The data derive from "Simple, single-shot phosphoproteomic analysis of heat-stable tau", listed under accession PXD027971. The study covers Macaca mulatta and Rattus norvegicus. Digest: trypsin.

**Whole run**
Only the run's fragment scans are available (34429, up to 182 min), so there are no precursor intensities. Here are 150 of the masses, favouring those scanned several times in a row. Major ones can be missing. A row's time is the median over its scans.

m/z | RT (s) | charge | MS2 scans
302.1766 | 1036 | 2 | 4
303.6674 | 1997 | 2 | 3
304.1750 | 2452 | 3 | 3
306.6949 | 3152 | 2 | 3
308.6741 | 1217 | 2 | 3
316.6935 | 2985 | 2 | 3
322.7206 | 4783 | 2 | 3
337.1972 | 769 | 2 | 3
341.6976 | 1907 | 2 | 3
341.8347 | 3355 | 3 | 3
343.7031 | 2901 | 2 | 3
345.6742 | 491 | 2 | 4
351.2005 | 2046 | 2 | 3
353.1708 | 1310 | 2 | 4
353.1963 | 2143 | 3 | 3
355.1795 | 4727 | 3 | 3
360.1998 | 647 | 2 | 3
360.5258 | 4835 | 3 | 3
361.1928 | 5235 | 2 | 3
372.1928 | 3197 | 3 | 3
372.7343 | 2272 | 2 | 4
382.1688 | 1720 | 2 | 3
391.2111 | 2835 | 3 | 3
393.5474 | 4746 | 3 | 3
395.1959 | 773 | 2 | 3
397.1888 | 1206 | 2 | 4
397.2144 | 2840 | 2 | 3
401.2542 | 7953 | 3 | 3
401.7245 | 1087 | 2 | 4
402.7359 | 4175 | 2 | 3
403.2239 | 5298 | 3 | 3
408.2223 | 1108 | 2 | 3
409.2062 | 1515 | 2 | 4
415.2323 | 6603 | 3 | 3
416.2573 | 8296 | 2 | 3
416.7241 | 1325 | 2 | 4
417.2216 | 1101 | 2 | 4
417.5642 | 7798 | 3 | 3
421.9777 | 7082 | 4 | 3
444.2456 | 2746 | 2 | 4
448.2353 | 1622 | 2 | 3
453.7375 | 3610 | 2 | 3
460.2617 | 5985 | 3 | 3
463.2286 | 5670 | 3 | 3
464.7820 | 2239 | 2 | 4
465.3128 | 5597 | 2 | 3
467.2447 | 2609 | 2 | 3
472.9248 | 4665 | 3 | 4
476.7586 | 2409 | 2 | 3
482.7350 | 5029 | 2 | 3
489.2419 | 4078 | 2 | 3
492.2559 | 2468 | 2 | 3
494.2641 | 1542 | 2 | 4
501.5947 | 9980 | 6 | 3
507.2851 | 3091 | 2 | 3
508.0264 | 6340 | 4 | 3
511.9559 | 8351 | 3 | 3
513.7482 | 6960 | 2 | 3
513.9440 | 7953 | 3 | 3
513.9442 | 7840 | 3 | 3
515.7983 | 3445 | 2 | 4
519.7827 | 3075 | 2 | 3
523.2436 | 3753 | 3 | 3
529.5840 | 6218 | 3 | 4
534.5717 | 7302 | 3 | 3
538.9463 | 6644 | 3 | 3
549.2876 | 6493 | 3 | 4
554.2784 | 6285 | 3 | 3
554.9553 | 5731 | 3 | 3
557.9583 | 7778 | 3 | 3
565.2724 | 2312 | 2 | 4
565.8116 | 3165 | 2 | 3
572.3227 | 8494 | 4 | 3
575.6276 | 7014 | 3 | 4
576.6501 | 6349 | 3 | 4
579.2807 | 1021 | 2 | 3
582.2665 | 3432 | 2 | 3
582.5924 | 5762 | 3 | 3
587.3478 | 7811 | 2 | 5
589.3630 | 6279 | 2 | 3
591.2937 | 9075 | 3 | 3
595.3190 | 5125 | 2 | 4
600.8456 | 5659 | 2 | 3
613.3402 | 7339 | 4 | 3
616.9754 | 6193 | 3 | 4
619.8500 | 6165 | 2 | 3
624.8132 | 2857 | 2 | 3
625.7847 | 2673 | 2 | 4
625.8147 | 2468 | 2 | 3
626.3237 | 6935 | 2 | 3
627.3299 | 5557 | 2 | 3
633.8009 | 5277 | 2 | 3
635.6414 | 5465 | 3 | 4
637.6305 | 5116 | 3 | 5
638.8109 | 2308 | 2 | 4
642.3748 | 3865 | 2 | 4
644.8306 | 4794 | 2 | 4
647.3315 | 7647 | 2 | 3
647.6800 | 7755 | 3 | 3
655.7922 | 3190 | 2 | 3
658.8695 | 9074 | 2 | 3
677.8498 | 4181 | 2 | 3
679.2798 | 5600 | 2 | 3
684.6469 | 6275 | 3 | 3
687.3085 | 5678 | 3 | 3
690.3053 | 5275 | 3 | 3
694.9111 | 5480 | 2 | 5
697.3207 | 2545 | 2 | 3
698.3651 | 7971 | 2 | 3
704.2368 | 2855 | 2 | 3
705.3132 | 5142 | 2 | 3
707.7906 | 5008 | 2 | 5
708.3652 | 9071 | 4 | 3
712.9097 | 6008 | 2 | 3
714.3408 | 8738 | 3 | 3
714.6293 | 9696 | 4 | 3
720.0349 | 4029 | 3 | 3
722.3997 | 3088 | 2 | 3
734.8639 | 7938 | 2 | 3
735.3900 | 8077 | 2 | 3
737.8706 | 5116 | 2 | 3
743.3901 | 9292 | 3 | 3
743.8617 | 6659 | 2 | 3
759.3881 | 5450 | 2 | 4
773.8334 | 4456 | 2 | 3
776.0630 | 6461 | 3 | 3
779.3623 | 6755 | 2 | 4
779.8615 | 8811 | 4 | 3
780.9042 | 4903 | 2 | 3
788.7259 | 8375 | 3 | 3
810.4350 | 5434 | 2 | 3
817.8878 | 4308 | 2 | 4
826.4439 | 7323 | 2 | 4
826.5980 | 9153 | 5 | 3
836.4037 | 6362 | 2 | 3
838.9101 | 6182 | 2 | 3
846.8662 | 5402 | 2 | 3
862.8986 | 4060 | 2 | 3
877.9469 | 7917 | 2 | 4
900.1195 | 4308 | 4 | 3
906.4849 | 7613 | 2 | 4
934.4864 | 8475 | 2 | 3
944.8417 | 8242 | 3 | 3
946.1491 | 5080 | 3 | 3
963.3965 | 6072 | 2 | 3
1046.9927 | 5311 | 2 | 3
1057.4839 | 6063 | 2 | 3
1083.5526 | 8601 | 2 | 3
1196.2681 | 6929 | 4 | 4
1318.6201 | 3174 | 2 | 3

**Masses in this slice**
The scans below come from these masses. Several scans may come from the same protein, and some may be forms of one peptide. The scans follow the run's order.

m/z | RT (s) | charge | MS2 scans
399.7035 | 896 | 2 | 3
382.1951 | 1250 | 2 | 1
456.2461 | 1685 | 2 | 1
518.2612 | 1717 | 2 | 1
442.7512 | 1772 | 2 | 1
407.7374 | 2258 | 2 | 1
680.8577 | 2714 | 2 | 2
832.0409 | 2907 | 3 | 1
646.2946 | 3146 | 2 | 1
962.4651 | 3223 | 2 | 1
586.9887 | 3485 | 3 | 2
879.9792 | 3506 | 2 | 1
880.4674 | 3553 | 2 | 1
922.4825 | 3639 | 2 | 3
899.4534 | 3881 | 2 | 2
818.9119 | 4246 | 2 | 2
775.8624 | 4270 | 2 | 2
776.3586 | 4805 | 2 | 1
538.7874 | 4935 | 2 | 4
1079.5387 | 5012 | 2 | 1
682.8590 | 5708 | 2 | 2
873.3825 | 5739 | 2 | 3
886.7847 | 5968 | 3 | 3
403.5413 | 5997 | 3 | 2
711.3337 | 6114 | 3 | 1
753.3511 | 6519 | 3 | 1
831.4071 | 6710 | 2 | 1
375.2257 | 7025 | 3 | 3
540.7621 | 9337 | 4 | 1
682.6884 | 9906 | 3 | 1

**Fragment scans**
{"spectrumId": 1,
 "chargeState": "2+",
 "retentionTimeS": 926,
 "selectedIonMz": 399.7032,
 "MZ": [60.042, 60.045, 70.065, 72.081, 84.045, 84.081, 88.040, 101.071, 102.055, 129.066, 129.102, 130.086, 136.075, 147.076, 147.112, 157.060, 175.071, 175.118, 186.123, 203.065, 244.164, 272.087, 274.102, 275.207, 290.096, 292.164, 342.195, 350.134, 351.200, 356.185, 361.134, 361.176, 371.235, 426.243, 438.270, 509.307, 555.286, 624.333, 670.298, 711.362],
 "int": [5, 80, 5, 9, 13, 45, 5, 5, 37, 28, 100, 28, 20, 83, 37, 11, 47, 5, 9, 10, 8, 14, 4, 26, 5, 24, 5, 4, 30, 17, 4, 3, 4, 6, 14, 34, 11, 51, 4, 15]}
Top hit: SSDAYKK - 99%
From: Synaptosomal-associated protein 25 (SNAP25, P60877)
Peak identities:
60.045,a1
84.081,imm(K-17)
88.040,imm(D)
129.102,y1-18
130.086,y1-17
136.075,imm(Y)
147.076,a2
147.112,y1
157.060,b2-18
175.071,b2
203.065,internal SD
272.087,b3-18
274.102,internal SDA
275.207,y2
290.096,b3
292.164,internal YK
350.134,internal DAY
356.185,y6(2+)
361.134,b4
438.270,y3
509.307,y4
624.333,y5
711.362,y6

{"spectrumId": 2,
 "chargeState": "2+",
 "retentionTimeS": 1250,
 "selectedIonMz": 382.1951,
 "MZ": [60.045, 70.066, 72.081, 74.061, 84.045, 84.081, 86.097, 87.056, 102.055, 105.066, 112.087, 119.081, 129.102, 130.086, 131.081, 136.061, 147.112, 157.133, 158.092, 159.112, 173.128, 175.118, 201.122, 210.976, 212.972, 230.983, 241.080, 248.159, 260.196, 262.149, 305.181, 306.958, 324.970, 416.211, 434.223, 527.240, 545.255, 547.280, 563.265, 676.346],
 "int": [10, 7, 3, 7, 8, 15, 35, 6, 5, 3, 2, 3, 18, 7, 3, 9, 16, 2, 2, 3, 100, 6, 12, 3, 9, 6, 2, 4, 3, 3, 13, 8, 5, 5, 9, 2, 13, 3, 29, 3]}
Top hit: SLEEGTK - 99%
From: Adducin 2 (ADD2, F7CGX1)
Peak identities:
60.045,a1
74.061,imm(T)
84.045,imm(E-18)
84.081,imm(K-17)
86.097,imm(L/I)
102.055,imm(E)
129.102,y1-18
130.086,y1-17
147.112,y1
173.128,a2
201.122,b2
248.159,y2
305.181,y3
416.211,y4-18
434.223,y4
545.255,y5-18
563.265,y5
676.346,y6

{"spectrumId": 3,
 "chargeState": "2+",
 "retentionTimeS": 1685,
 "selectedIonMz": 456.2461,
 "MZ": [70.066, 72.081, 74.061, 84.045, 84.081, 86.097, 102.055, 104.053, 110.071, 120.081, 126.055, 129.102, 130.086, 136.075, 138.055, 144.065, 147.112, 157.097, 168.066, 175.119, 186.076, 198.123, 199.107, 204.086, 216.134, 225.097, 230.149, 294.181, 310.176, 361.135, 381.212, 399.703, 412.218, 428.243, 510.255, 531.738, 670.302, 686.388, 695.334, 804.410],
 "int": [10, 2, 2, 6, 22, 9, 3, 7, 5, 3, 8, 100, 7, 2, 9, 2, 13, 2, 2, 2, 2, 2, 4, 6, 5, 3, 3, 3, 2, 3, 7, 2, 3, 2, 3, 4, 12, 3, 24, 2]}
Top hit: LKSSDAYK - 99%
From: Synaptosomal-associated protein 25 (SNAP25, P60877)
Peak identities:
84.081,imm(K-17)
86.097,imm(L/I)
129.102,y1-18
130.086,y1-17
136.075,imm(Y)
147.112,y1
310.176,y2
381.212,y3
399.703,y7(2+)
670.302,y6

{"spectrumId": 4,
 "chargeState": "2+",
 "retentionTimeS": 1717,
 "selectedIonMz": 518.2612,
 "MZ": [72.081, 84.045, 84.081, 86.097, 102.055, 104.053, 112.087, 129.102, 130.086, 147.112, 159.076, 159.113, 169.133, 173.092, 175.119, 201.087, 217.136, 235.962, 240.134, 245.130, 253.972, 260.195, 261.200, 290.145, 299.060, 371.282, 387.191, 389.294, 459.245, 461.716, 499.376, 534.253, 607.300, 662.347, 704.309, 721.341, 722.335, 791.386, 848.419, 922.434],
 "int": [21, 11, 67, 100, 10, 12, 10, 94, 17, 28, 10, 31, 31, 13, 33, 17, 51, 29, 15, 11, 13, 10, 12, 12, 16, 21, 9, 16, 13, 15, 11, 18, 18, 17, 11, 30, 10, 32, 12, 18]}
Top hit: IMEKADSNK - 99%
From: Synaptosomal-associated protein 25 (SNAP25, P60877)
Peak identities:
84.045,imm(E-18)
84.081,imm(K-17)
86.097,imm(L/I)
102.055,imm(E)
104.053,imm(M)
129.102,y1-18
130.086,y1-17
147.112,y1
217.136,a2
245.130,b2
387.191,y7-18(2+)
461.716,y8(2+)
534.253,y5
662.347,y6
791.386,y7
922.434,y8

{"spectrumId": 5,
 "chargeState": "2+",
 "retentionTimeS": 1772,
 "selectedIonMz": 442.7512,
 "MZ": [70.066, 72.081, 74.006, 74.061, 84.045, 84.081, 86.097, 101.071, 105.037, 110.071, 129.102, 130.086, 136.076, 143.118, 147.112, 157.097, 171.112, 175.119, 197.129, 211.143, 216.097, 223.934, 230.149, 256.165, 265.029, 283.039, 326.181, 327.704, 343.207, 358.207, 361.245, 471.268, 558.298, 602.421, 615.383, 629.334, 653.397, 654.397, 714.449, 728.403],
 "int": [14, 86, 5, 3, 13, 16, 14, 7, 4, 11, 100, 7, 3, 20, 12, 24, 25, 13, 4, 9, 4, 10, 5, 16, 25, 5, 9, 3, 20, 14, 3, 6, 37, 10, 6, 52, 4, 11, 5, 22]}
Top hit: GVVASQPAR - 99%
From: Synaptosomal-associated protein 25 (SNAP25, P60877)
Peak identities:
70.066,imm(P)
72.081,imm(V)
84.045,imm(Q-17)
101.071,imm(Q)
129.102,a2
143.118,internal VA-28
157.097,b2
171.112,internal VA
175.119,y1
216.097,internal SQ
256.165,b3
326.181,y3-17
343.207,y3
471.268,y4
558.298,y5
629.334,y6
728.403,y7

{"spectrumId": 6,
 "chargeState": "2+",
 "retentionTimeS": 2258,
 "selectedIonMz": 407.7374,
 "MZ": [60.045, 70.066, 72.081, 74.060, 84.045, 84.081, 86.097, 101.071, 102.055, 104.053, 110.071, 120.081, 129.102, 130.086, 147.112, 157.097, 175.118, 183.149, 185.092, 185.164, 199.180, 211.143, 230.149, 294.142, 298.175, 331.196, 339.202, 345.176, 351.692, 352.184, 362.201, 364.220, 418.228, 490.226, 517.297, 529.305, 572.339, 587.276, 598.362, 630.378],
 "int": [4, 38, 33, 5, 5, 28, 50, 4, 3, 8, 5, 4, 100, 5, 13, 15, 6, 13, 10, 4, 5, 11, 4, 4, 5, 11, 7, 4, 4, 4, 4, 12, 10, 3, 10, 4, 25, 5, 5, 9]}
Top hit: SPLVSPSK - 99%
From: Adducin 2 (ADD2, F7CGX1)
Peak identities:
60.045,a1
70.066,imm(P)
72.081,imm(V)
84.081,imm(K-17)
86.097,imm(L/I)
129.102,y1-18
130.086,y1-17
147.112,y1
157.097,a2
183.149,internal PL-28
185.092,b2
211.143,internal PL
298.175,b3
331.196,y3
364.220,y7(2+)
418.228,y4
517.297,y5
630.378,y6

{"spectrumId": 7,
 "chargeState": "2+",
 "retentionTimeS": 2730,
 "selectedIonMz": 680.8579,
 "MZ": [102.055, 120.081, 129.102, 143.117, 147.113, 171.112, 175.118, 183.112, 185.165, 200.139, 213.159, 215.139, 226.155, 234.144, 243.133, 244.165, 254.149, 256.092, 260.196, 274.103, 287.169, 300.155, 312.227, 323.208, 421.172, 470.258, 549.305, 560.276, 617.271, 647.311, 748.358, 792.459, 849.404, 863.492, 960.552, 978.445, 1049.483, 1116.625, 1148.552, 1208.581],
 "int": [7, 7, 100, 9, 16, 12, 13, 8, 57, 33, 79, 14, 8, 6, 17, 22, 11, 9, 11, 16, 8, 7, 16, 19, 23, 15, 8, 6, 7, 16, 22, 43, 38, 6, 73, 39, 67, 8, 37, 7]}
Top hit: VLVAETTSQQER - 99%
From: Paralemmin-1 (PALM, A0A1D5QN16)
Peak identities:
102.055,imm(E)
143.117,internal VA-28
171.112,internal VA
175.118,y1
185.165,a2
213.159,b2
300.155,internal VAE
312.227,b3
560.276,y4
647.311,y5
748.358,y6
849.404,y7
978.445,y8
1049.483,y9
1148.552,y10

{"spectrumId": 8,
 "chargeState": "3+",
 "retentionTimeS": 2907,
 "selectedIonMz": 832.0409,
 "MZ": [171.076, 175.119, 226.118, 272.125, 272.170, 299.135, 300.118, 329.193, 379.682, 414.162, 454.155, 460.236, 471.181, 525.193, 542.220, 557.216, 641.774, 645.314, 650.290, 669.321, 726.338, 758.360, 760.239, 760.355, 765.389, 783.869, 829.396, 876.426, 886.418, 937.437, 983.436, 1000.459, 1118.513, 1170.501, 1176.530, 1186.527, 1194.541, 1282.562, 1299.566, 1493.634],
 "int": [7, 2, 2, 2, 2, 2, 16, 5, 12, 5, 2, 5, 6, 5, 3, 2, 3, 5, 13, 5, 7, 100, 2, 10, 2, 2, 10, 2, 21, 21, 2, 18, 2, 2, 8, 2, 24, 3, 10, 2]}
Top hit: GDTGPAGPKGEPGSPGENGAP(ox)GQMGPR as its M+3 isotope - 90%
From: Collagen alpha-1(I) chain (Col1a1, P02454, Rattus norvegicus)
Peak identities:
171.076,internal P(ox)G
175.119,y1
226.118,internal GPA
272.170,y2
299.135,internal P(ox)GQ
329.193,y3
379.682,y7(2+)
460.236,y4
645.314,y6
758.360,y7
829.396,y8
886.418,y9
983.436,y10-17
1000.459,y10
1186.527,y12

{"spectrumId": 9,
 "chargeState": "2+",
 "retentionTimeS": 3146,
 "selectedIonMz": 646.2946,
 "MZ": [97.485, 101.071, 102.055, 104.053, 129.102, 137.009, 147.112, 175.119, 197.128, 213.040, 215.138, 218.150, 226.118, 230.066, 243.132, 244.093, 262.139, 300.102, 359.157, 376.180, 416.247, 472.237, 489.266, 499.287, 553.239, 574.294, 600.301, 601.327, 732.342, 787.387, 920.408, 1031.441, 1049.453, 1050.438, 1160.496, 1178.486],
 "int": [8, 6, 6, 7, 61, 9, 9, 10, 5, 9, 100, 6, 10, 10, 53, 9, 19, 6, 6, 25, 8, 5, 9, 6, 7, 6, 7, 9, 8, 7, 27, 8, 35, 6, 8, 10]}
Top hit: IEEGMDQINKD - 99%
From: Synaptosomal-associated protein 25 (SNAP25, P60877) (or a close relative)
Peak identities:
101.071,imm(Q)
102.055,imm(E)
104.053,imm(M)
215.138,a2
243.132,b2
244.093,internal DQ
262.139,y2
359.157,y3-17
376.180,y3
472.237,y4-17
489.266,y4
600.301,y5-17
732.342,y6
920.408,y8
1031.441,y9-18
1049.453,y9
1160.496,y10-18
1178.486,y10

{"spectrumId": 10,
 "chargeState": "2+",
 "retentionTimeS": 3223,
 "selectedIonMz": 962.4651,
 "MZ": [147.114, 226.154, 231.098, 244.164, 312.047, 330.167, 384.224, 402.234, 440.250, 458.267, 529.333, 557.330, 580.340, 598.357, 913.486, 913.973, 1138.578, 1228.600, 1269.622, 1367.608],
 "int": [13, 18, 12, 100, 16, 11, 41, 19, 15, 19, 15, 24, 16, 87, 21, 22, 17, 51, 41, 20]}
Top hit: KTEVVMNSQQT(ph)PVGTPK - 75%; alternatively KTEVVMNS(ph)QQTPVGTPK - 10%
The site of the modification is ambiguous.
From: Paralemmin-1 (PALM, A0A1D5QN16)
Peak identities for the leading candidate:
147.114,y1
226.154,y2-18
231.098,internal TE
244.164,y2
330.167,internal TEV
384.224,y4-18
402.234,y4
440.250,b4-18
458.267,b4
529.333,a5
557.330,b5
580.340,y6-18
598.357,y6
913.486,prec-98(2+)
1138.578,y11-98
1228.600,b11-98
1269.622,y12-98
1367.608,y12

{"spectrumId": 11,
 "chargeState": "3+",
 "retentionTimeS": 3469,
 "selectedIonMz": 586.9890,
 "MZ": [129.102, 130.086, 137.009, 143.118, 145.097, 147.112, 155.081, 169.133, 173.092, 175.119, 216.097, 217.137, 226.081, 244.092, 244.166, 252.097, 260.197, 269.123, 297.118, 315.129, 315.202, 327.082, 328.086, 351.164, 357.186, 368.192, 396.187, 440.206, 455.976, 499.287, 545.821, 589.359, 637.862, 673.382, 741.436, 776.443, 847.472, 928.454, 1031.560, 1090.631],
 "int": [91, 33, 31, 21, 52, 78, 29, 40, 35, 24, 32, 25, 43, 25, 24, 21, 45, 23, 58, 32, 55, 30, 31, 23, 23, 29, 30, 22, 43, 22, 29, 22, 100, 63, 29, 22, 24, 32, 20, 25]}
Top hit: ENAVAPSPVRAPAPSPAK - 90%
From: Paralemmin-1 (PALM, A0A1D5QN16)
Peak identities:
129.102,y1-18
130.086,y1-17
147.112,y1
216.097,a2
226.081,b2-18
244.092,b2
297.118,b3-18
315.129,b3
315.202,y3
396.187,b4-18
499.287,y5
545.821,y11(2+)
637.862,y13(2+)
673.382,y14(2+)
1090.631,y11

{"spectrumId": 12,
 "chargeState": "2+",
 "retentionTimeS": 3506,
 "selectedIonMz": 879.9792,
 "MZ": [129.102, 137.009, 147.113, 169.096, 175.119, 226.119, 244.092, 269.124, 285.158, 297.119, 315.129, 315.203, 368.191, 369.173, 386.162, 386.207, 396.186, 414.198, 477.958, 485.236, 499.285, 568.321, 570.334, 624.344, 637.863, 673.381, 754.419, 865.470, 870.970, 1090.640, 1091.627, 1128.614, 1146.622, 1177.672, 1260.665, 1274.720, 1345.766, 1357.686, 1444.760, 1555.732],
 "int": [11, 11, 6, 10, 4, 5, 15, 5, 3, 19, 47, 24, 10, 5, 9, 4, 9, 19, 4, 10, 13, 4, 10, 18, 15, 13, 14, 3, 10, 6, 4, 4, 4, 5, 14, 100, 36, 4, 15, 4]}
Same neutral mass as scan 11, in a different charge state. Shared peaks include that scan's b2, b3, y1, y3, y5, y11, y13(2+) and y14(2+).
Top hit: ENAVAPSPVRAPAPSPAK - 99%
From: Paralemmin-1 (PALM, A0A1D5QN16)
Peak identities:
129.102,y1-18
147.113,y1
169.096,internal AP
244.092,b2
285.158,internal NAV
297.119,b3-18
315.129,b3
315.203,y3
396.186,b4-18
414.198,b4
485.236,b5
499.285,y5
637.863,y13(2+)
673.381,y14(2+)
870.970,prec-18(2+)
1090.640,y11
1177.672,y12
1260.665,b13
1274.720,y13
1345.766,y14
1444.760,b15

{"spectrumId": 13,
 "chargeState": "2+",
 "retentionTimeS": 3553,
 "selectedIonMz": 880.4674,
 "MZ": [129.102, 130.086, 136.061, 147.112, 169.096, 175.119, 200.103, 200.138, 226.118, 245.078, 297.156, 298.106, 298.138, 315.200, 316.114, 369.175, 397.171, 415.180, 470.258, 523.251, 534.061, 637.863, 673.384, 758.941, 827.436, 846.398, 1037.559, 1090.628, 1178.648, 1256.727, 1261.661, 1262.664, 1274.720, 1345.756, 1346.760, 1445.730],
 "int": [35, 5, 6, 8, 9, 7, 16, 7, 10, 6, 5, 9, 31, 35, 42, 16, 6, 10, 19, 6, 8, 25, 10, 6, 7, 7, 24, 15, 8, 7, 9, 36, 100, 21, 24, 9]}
Relative to scan 11, the neutral mass is about 0.98 Da heavier. Recurring here: that scan's y1, y3, y11, y13(2+) and y14(2+).
Top hit: EN(deam)AVAPSPVRAPAPSPAK - 85%
From: Paralemmin-1 (PALM, A0A1D5QN16)
Peak identities:
129.102,y1-18
130.086,y1-17
147.112,y1
169.096,internal AP
200.138,y2-18
245.078,b2
298.106,b3-18
315.200,y3
316.114,b3
397.171,b4-18
415.180,b4
637.863,y13(2+)
673.384,y14(2+)
1090.628,y11
1256.727,y13-18
1261.661,b13
1274.720,y13
1345.756,y14
1346.760,y14 isotope
1445.730,b15

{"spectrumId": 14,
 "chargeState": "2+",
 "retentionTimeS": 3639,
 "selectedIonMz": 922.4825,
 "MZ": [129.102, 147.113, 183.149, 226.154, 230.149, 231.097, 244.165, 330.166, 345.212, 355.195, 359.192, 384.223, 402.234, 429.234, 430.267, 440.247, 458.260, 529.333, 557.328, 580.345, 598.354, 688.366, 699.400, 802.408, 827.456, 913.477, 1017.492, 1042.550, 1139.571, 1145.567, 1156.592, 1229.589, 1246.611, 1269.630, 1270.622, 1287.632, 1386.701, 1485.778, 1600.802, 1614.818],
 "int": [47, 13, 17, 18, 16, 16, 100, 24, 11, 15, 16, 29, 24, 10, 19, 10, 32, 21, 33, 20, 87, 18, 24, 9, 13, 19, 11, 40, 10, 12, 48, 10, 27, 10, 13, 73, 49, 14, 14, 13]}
Top hit: KTEVVMNSQQTPVGTPK - 99%
From: Paralemmin-1 (PALM, A0A1D5QN16)
Peak identities:
129.102,y1-18
147.113,y1
226.154,y2-18
230.149,b2
231.097,internal TE
244.165,y2
330.166,internal TEV
345.212,y3
355.195,internal TPVG
359.192,b3
384.223,y4-18
402.234,y4
429.234,internal TEVV
430.267,a4
440.247,b4-18
458.260,b4
529.333,a5
557.328,b5
580.345,y6-18
598.354,y6
688.366,b6
699.400,y7
802.408,b7
827.456,y8
913.477,prec-18(2+)
1017.492,b9
1042.550,y10
1139.571,y11-17
1145.567,b10
1156.592,y11
1229.589,b11-17
1246.611,b11
1269.630,y12-18
1287.632,y12
1386.701,y13
1485.778,y14
1600.802,b15
1614.818,y15

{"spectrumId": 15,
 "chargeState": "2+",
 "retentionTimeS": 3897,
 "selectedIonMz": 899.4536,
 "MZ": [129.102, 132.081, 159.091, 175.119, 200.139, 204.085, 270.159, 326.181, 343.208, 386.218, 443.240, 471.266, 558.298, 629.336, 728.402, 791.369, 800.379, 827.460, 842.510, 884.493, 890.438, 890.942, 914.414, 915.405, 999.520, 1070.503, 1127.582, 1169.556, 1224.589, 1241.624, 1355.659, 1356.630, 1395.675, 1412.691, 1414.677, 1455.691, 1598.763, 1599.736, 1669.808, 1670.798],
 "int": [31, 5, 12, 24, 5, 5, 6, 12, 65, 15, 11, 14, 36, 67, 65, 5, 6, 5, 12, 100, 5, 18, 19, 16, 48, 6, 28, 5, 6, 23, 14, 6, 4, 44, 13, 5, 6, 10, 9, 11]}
Against scan 5, this peptide measures about 913.40 Da heavier. The peaks in common include scan 5's y1, y3, y4, y5, y6 and y7. Moved by the same mass: scan 5's b2 to 1070.503 (b10 here), b3 to 1169.556 (b11 here).
Top hit: KAWGNNQDGVVASQPAR - 99%
From: Synaptosomal-associated protein 25 (SNAP25, P60877)
Peak identities:
159.091,imm(W)
175.119,y1
200.139,b2
326.181,y3-17
343.208,y3
386.218,b3
443.240,b4
471.266,y4
558.298,y5
629.336,y6
728.402,y7
791.369,y15-17(2+)
884.493,y9
890.438,prec-18(2+)
890.942,prec-17(2+)
914.414,b8
999.520,y10
1070.503,b10
1127.582,y11
1169.556,b11
1224.589,y12-17
1241.624,y12
1355.659,y13
1412.691,y14
1455.691,b14
1598.763,y15
1669.808,y16
1670.798,y16 isotope

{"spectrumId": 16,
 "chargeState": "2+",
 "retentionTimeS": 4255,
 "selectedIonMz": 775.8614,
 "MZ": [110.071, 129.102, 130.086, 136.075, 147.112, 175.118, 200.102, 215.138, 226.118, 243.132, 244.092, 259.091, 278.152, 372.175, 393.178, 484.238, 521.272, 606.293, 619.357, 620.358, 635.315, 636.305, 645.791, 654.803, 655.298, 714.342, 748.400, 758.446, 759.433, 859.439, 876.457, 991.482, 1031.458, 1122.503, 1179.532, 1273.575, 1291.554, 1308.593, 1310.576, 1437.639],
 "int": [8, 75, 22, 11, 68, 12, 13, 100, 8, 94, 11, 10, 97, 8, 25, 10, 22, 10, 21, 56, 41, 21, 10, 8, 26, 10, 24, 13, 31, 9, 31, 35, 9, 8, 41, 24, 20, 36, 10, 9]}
Against scan 9, the neutral mass is about 259.13 Da heavier. The peaks in common include that scan's b2. Moved by the same mass: scan 9's y2 to 521.272 (y4 here), y3 to 635.315 (y5 here), y4 to 748.400 (y6 here), y6 to 991.482 (y8 here), y8 to 1179.532 (y10 here).
Top hit: IEEGMDQINKDMK - 99%
From: Synaptosomal-associated protein 25 (SNAP25, P60877)
Peak identities:
129.102,y1-18
130.086,y1-17
147.112,y1
215.138,a2
243.132,b2
244.092,internal DQ
259.091,internal EE
278.152,y2
372.175,b3
393.178,y3
521.272,y4
635.315,y5
645.791,y11-18(2+)
654.803,y11(2+)
748.400,y6
859.439,y7-17
876.457,y7
991.482,y8
1179.532,y10
1273.575,b11
1291.554,y11-17
1308.593,y11
1437.639,y12

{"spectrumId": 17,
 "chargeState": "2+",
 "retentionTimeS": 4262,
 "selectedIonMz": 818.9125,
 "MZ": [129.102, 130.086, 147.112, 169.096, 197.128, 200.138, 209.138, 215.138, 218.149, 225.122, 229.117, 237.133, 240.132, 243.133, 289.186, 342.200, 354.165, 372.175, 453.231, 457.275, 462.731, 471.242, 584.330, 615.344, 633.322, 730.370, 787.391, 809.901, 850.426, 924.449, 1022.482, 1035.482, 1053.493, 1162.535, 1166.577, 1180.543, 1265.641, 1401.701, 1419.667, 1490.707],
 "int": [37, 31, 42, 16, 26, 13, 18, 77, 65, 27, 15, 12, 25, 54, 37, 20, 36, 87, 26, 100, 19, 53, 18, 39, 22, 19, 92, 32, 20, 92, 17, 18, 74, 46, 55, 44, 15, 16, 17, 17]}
Top hit: EIEVLEHGDSAPAAAK - 99%
From: Paralemmin-1 (PALM, A0A1D5QN16)
Peak identities:
129.102,y1-18
130.086,y1-17
147.112,y1
169.096,internal AP
200.138,y2-18
215.138,a2
218.149,y2
225.122,b2-18
229.117,internal EV
240.132,internal APA
243.133,b2
289.186,y3
342.200,internal IEV
354.165,b3-18
372.175,b3
453.231,b4-18
457.275,y5
462.731,y10(2+)
471.242,b4
584.330,b5
615.344,y7
633.322,y13(2+)
730.370,y8
787.391,y9
809.901,prec-18(2+)
850.426,b7
924.449,y10
1022.482,b9
1035.482,y11-18
1053.493,y11
1162.535,b11-18
1166.577,y12
1180.543,b11
1265.641,y13
1419.667,b14
1490.707,b15

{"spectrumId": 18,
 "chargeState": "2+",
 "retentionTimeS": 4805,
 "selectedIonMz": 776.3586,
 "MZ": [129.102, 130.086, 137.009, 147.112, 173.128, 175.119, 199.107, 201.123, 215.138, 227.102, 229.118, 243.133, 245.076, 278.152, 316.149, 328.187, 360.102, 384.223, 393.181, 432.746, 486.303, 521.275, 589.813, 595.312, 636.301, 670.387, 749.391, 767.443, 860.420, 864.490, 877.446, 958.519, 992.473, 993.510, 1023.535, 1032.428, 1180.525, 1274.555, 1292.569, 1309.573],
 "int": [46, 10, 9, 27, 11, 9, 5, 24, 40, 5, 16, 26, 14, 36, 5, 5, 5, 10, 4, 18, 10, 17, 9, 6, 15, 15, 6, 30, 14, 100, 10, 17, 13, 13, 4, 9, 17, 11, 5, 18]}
Against scan 16, the neutral mass is about 0.99 Da heavier. Shared peaks include that scan's b2, y1, y2, y3 and y4. Shifted by that mass: that scan's b11 to 1274.555, y5 to 636.301, y6 to 749.391, y7 to 877.446, y8 to 992.473.
Top hit: IEEGMDQIN(deam)KDMK - 99%
From: Synaptosomal-associated protein 25 (SNAP25, P60877)
Peak identities:
129.102,y1-18
130.086,y1-17
147.112,y1
201.123,internal IN(deam)-28
215.138,a2
229.118,internal IN(deam)
243.133,b2
278.152,y2
393.181,y3
521.275,y4
636.301,y5
749.391,y6
860.420,y7-17
877.446,y7
992.473,y8
1180.525,y10
1274.555,b11
1309.573,y11

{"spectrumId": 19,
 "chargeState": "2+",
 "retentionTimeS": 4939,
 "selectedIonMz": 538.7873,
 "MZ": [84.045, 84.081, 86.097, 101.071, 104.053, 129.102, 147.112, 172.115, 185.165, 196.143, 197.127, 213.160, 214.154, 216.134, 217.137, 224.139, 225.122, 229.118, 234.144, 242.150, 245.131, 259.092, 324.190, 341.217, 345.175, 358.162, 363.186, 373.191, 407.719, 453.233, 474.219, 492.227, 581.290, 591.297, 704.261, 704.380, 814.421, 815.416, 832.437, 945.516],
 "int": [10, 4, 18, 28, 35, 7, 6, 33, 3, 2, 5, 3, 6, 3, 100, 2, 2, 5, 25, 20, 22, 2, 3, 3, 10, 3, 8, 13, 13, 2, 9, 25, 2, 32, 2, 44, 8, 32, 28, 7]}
Top hit: MLQLVEESK - 99%
From: Synaptosomal-associated protein 25 (SNAP25, P60877)
Peak identities:
84.045,imm(E-18)
84.081,imm(K-17)
86.097,imm(L/I)
101.071,imm(Q)
104.053,imm(M)
129.102,y1-18
147.112,y1
185.165,internal LV-28
213.160,internal LV
214.154,internal LQ-28
216.134,y2-18
217.137,a2
229.118,internal VE
234.144,y2
242.150,internal LQ
245.131,b2
259.092,internal EE
341.217,internal QLV
345.175,y3-18
358.162,internal VEE
363.186,y3
373.191,b3
407.719,y7-18(2+)
474.219,y4-18
492.227,y4
591.297,y5
704.380,y6
814.421,y7-18
815.416,y7-17
832.437,y7
945.516,y8

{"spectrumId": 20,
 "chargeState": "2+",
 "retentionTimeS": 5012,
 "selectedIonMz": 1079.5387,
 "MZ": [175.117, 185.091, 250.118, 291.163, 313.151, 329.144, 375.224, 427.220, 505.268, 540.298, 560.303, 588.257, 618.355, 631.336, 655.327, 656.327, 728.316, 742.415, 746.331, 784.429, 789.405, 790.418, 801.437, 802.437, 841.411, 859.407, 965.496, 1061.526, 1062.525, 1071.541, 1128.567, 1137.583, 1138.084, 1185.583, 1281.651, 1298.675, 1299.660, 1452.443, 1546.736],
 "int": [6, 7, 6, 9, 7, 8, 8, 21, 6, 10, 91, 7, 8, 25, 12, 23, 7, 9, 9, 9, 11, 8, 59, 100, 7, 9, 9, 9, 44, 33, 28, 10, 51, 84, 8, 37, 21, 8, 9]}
Top hit: ISASGSENLLGGPGGASAAPTAGSK as its M+1 isotope - 90%
From: Inner nuclear membrane protein Man1 (LEMD3, F7CQM6)
Peak identities:
291.163,y3
560.303,y6
631.336,y7
728.316,b8-18
746.331,b8
789.405,y9
841.411,b9-18
859.407,b9
1071.541,y13
1128.567,y14
1185.583,y15
1281.651,y16-17
1298.675,y16

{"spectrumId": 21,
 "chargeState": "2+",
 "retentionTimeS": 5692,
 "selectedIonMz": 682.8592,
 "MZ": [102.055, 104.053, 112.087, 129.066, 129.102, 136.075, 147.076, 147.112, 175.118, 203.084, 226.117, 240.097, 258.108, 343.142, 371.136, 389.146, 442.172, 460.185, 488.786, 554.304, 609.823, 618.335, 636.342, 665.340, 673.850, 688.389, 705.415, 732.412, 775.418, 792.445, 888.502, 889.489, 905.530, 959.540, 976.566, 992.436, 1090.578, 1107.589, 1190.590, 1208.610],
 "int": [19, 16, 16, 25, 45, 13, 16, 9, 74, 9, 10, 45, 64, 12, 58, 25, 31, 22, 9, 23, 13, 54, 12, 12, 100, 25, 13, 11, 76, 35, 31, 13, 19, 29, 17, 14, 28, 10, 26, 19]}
Top hit: EQMAISGGFIRR - 99%
From: Synaptosomal-associated protein 25 (SNAP25, P60877)
Peak identities:
102.055,a1
104.053,imm(M)
112.087,imm(R-17)
175.118,y1
203.084,internal MA
240.097,b2-18
258.108,b2
371.136,b3-18
389.146,b3
442.172,b4-18
460.185,b4
488.786,y9(2+)
554.304,y10(2+)
609.823,y11-17(2+)
618.335,y11(2+)
673.850,prec-18(2+)
688.389,y6-17
705.415,y6
775.418,y7-17
792.445,y7
888.502,y8-17
905.530,y8
959.540,y9-17
976.566,y9
1090.578,y10-17
1190.590,b11

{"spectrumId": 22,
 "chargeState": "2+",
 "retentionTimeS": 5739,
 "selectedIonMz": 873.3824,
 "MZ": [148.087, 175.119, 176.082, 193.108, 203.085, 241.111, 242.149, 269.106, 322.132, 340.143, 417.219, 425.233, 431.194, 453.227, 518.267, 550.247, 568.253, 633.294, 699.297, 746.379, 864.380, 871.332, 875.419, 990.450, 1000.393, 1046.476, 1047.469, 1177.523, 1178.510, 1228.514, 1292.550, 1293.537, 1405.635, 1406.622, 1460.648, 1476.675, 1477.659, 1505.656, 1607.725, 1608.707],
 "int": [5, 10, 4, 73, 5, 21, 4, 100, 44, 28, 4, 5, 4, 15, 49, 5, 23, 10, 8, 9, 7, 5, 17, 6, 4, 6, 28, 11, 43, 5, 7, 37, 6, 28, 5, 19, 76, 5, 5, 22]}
Top hit: HMALDMGN(deam)EIDTQNR - 99%
From: Synaptosomal-associated protein 25 (SNAP25, P60877)
Peak identities:
175.119,y1
203.085,internal MA
241.111,a2
269.106,b2
322.132,b3-18
340.143,b3
417.219,y3
425.233,a4
431.194,internal MALD
453.227,b4
518.267,y4
550.247,b5-18
568.253,b5
633.294,y5
699.297,b6
746.379,y6
864.380,prec-18(2+)
875.419,y7
990.450,y8
1000.393,b9
1047.469,y9
1178.510,y10
1293.537,y11
1406.622,y12
1477.659,y13
1608.707,y14

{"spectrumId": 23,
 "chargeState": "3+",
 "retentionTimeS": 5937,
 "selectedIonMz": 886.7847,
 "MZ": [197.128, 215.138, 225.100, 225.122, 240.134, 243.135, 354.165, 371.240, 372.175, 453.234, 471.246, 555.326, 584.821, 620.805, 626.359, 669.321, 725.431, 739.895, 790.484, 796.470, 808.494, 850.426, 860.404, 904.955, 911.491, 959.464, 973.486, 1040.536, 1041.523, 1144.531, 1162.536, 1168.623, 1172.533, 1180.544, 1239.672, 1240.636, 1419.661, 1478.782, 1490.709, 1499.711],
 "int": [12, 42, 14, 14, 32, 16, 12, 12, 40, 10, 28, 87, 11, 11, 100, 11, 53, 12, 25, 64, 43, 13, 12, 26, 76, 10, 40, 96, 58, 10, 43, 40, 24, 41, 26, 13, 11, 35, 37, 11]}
Compared with scan 17, this peptide measures about 1021.52 Da heavier. Recurring here: that scan's b2, b3, b4, b7, b11, b14 and b15. Moved by the same mass, divided by the ion's charge: scan 17's y1 to 1168.623 (y11 here), y2 to 1239.672 (y12 here), y5 to 1478.782 (y15 here), y10(2+) to 973.486 (y20(2+) here).
Top hit: EIEVLEHGDSAPAAAKEN(deam)AVAPSPVR - 99%
From: Paralemmin-1 (PALM, A0A1D5QN16)
Peak identities:
197.128,internal PV
215.138,a2
225.122,b2-18
240.134,internal APA
243.135,b2
354.165,b3-18
371.240,y3
372.175,b3
453.234,b4-18
471.246,b4
555.326,y5
584.821,y11(2+)
626.359,y6
725.431,y7
739.895,y15(2+)
796.470,y8
850.426,b7
904.955,y19(2+)
911.491,y9
973.486,y20(2+)
1040.536,y10
1162.536,b11-18
1168.623,y11
1180.544,b11
1239.672,y12
1419.661,b14
1478.782,y15
1490.709,b15

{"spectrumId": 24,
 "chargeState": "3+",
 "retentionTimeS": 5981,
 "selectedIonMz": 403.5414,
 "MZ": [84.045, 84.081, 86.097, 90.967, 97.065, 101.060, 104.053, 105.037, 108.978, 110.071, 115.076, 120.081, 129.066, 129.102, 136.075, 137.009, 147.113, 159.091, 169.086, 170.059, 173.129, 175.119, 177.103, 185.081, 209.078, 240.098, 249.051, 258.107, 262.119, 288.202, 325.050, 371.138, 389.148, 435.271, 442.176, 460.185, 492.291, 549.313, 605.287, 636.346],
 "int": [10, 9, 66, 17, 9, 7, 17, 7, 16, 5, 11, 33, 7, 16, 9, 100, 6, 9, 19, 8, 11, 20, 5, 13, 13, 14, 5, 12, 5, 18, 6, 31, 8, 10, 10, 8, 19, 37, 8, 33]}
Compared with scan 21, the neutral mass is about 156.10 Da lighter. The peaks in common include scan 21's b2, b3, b4 and y1. Moved by the same mass: scan 21's y6 to 549.313 (y5 here), y7 to 636.346 (y6 here).
Top hit: EQMAISGGFIR - 99%
From: Synaptosomal-associated protein 25 (SNAP25, P60877)
Peak identities:
84.045,imm(E-18)
86.097,imm(L/I)
104.053,imm(M)
120.081,imm(F)
175.119,y1
240.098,b2-18
258.107,b2
262.119,internal GGF
288.202,y2
371.138,b3-18
389.148,b3
435.271,y3
442.176,b4-18
460.185,b4
492.291,y4
549.313,y5
636.346,y6

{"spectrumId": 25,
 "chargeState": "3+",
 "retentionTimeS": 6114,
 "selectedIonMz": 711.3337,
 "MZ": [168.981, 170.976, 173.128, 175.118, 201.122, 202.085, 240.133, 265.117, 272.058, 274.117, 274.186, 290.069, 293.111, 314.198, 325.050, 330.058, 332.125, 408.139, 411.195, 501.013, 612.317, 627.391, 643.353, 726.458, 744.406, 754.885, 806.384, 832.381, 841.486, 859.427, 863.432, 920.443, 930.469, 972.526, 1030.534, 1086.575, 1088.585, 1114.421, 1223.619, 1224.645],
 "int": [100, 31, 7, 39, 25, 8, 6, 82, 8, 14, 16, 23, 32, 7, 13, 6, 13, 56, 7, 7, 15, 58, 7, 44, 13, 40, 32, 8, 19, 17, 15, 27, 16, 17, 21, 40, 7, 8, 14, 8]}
Top hit: YEDICPSTHNMDVPNIKR - 99%
From: Eukaryotic translation initiation factor 5A-1 (Eif5a, Q3T1J1, Rattus norvegicus)
Peak identities:
175.118,y1
265.117,a2
293.111,b2
314.198,y5(2+)
332.125,internal DIC
408.139,b3
612.317,y10(2+)
627.391,y5
726.458,y6
754.885,y13(2+)
806.384,y14(2+)
841.486,y7
920.443,y16(2+)
972.526,y8
1086.575,y9
1223.619,y10

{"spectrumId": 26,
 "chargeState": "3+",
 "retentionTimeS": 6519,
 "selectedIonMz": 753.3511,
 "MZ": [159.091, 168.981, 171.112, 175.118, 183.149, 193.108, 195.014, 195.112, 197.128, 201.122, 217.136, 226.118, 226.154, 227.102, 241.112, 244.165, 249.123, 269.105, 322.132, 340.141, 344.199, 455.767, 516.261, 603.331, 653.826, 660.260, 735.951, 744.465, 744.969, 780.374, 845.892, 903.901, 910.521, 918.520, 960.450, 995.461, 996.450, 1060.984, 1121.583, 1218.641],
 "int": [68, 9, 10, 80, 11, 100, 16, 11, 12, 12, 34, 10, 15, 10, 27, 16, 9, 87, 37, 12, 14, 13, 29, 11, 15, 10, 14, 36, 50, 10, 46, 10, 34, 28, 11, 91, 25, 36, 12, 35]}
Compared with scan 22, this peptide measures about 512.28 Da heavier. Shared peaks include that scan's b2, b3 and y1.
Top hit: HMALDMGNEIDTQN(deam)RQIDR - 70%; alternatively HMALDMGNEIDTQ(deam)NRQIDR - 10%; alternatively HMALDMGNEIDTQNRQ(deam)IDR - 5%
The site of the modification is ambiguous.
From: Synaptosomal-associated protein 25 (SNAP25, P60877)
Peak identities for the leading candidate:
175.118,y1
241.112,a2
269.105,b2
322.132,b3-18
340.141,b3
344.199,y5(2+)
516.261,y8(2+)
780.374,y13(2+)
845.892,y14(2+)
995.461,y17(2+)
1060.984,y18(2+)

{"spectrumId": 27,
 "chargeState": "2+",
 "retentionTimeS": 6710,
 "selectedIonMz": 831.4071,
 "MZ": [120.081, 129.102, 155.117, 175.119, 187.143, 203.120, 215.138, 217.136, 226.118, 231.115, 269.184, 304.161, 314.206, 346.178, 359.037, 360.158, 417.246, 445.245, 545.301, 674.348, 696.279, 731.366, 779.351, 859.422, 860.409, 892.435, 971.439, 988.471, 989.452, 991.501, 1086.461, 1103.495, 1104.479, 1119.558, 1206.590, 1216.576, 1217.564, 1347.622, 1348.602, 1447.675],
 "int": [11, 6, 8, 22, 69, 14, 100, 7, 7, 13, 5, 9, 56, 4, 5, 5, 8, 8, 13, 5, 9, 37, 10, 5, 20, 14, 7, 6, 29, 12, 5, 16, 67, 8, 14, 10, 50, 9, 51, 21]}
Top hit: TLVMLDEQ(deam)GEQLER - 99%
From: Synaptosomal-associated protein 25 (SNAP25, P60877)
Peak identities:
175.119,y1
187.143,a2
203.120,internal VM-28
215.138,b2
231.115,internal VM
304.161,y2
314.206,b3
360.158,internal MLD
417.246,y3
445.245,b4
545.301,y4
674.348,y5
731.366,y6
860.409,y7
971.439,b9-17
988.471,b9
989.452,y8
1086.461,y9-18
1104.479,y9
1217.564,y10
1348.602,y11
1447.675,y12

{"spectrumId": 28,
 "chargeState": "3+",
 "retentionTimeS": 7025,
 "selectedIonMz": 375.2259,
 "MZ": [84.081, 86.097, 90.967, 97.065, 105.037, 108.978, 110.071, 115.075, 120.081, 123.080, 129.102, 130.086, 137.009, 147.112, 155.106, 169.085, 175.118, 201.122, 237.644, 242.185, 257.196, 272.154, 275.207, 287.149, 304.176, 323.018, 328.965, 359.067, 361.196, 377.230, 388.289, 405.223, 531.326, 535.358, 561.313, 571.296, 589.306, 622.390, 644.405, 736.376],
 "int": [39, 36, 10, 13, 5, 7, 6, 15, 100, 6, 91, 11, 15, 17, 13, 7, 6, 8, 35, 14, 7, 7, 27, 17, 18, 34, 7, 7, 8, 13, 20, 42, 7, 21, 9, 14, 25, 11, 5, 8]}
Top hit: FRTPSFLKK - 99%
From: Adducin 2 (ADD2, F7CGX1) (or a close relative)
Peak identities:
84.081,imm(K-17)
86.097,imm(L/I)
120.081,imm(F)
129.102,y1-18
130.086,y1-17
147.112,y1
242.185,internal LK
257.196,y2-18
275.207,y2
287.149,b2-17
304.176,b2
377.230,a3
388.289,y3
405.223,b3
535.358,y4
561.313,a5
571.296,b5-18
589.306,b5
622.390,y5
736.376,b6

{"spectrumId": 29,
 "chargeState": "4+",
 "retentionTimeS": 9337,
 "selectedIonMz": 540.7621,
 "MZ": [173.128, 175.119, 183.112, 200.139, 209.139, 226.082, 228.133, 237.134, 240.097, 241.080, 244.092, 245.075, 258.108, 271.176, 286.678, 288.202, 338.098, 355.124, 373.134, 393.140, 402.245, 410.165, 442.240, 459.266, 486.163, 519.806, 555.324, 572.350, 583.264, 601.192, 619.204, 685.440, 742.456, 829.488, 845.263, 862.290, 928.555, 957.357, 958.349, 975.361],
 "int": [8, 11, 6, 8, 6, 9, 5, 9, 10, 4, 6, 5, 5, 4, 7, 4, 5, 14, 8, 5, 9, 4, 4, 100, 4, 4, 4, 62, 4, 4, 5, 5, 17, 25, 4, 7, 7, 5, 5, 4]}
Top hit: ENEMDENLEQVSGIIGNLR - 99%
From: Synaptosomal-associated protein 25 (SNAP25, P60877)
Peak identities:
175.119,y1
200.139,internal NL-28
226.082,b2-18
228.133,internal NL
240.097,internal EQ-18
244.092,b2
245.075,internal DE
258.108,internal EQ
271.176,y2-17
286.678,y5(2+)
288.202,y2
355.124,b3-18
373.134,b3
402.245,y3
442.240,y4-17
459.266,y4
486.163,b4-18
519.806,y10-18(2+)
555.324,y5-17
572.350,y5
601.192,b5-18
619.204,b5
685.440,y6
742.456,y7
829.488,y8
845.263,b7-17
862.290,b7
928.555,y9
957.357,b8-18
958.349,b8-17
975.361,b8

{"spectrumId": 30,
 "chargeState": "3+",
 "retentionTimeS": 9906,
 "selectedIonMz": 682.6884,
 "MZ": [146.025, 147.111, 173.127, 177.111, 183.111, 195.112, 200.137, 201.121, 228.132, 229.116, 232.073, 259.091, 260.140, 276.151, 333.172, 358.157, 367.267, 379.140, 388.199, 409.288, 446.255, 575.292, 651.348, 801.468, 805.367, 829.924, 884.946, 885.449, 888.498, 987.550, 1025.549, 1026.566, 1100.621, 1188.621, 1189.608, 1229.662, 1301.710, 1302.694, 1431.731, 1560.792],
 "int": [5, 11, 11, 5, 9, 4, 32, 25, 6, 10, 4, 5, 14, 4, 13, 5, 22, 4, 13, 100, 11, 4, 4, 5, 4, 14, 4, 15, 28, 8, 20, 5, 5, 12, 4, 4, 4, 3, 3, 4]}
Top hit: MKQVEELYHSLLELGEK - 99%
From: Spectrin alpha chain, non-erythrocytic 1 (SPTAN1, H9EN73)
Peak identities:
147.111,y1
260.140,b2
276.151,y2
333.172,y3
358.157,internal VEE
388.199,b3
446.255,y4
575.292,y5
651.348,y11(2+)
801.468,y7
829.924,y14(2+)
884.946,y15-18(2+)
885.449,y15-17(2+)
888.498,y8
1025.549,y9
1188.621,y10
1301.710,y11

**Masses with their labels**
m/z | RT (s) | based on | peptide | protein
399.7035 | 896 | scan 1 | SSDAYKK | SNAP25
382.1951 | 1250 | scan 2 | SLEEGTK | ADD2
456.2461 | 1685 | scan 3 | LKSSDAYK | SNAP25
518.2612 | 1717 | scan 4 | IMEKADSNK | SNAP25
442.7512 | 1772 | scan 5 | GVVASQPAR | SNAP25
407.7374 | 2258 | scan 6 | SPLVSPSK | ADD2
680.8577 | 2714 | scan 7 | VLVAETTSQQER | PALM
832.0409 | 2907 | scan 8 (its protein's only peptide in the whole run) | GDTGPAGPKGEPGSPGENGAP(ox)GQMGPR as its M+3 isotope | Col1a1 (rests on one peptide)
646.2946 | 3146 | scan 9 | IEEGMDQINKD | SNAP25 (or a close relative)
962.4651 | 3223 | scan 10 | KTEVVMNSQQT(ph)PVGTPK (site uncertain) | PALM
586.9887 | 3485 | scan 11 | ENAVAPSPVRAPAPSPAK | PALM
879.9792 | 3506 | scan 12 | ENAVAPSPVRAPAPSPAK | PALM
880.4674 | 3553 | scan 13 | EN(deam)AVAPSPVRAPAPSPAK | PALM
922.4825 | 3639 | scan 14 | KTEVVMNSQQTPVGTPK | PALM
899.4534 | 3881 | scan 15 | KAWGNNQDGVVASQPAR | SNAP25
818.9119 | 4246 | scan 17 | EIEVLEHGDSAPAAAK | PALM
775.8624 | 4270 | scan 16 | IEEGMDQINKDMK | SNAP25
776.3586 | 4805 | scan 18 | IEEGMDQIN(deam)KDMK | SNAP25
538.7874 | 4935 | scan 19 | MLQLVEESK | SNAP25
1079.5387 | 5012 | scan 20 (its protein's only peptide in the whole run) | ISASGSENLLGGPGGASAAPTAGSK as its M+1 isotope | LEMD3 (rests on one peptide)
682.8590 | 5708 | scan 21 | EQMAISGGFIRR | SNAP25
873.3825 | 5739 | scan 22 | HMALDMGN(deam)EIDTQNR | SNAP25
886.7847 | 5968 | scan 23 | EIEVLEHGDSAPAAAKEN(deam)AVAPSPVR | PALM
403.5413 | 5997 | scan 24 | EQMAISGGFIR | SNAP25
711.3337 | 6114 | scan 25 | YEDICPSTHNMDVPNIKR | Eif5a
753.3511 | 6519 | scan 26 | HMALDMGNEIDTQN(deam)RQIDR (site uncertain) | SNAP25
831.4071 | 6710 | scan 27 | TLVMLDEQ(deam)GEQLER | SNAP25
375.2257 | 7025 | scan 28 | FRTPSFLKK | ADD2 (or a close relative)
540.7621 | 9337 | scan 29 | ENEMDENLEQVSGIIGNLR | SNAP25
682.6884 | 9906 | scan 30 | MKQVEELYHSLLELGEK | SPTAN1

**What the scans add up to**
- Scans 1, 3, 4, 5, 9, 15, 16, 18, 19, 21, 22, 24, 26, 27 and 29: 14 peptides of Synaptosomal-associated protein 25 (SNAP25, P60877). These scans cover residues 32-40, 46-72, 95-119, 125-136 and 143-189 of its 206 residues. 1 of the peptides could also come from a close relative.
- Scans 2, 6 and 28: 3 peptides of Adducin 2 (ADD2, F7CGX1). These scans cover residues 613-627 and 709-717 of its 726 residues. 1 of the peptides could also come from a close relative.
- Scans 7, 10, 11, 12, 13, 14, 17 and 23: 5 peptides of Paralemmin-1 (PALM, A0A1D5QN16). These scans cover residues 3-14, 94-127 and 131-147 of its 387 residues.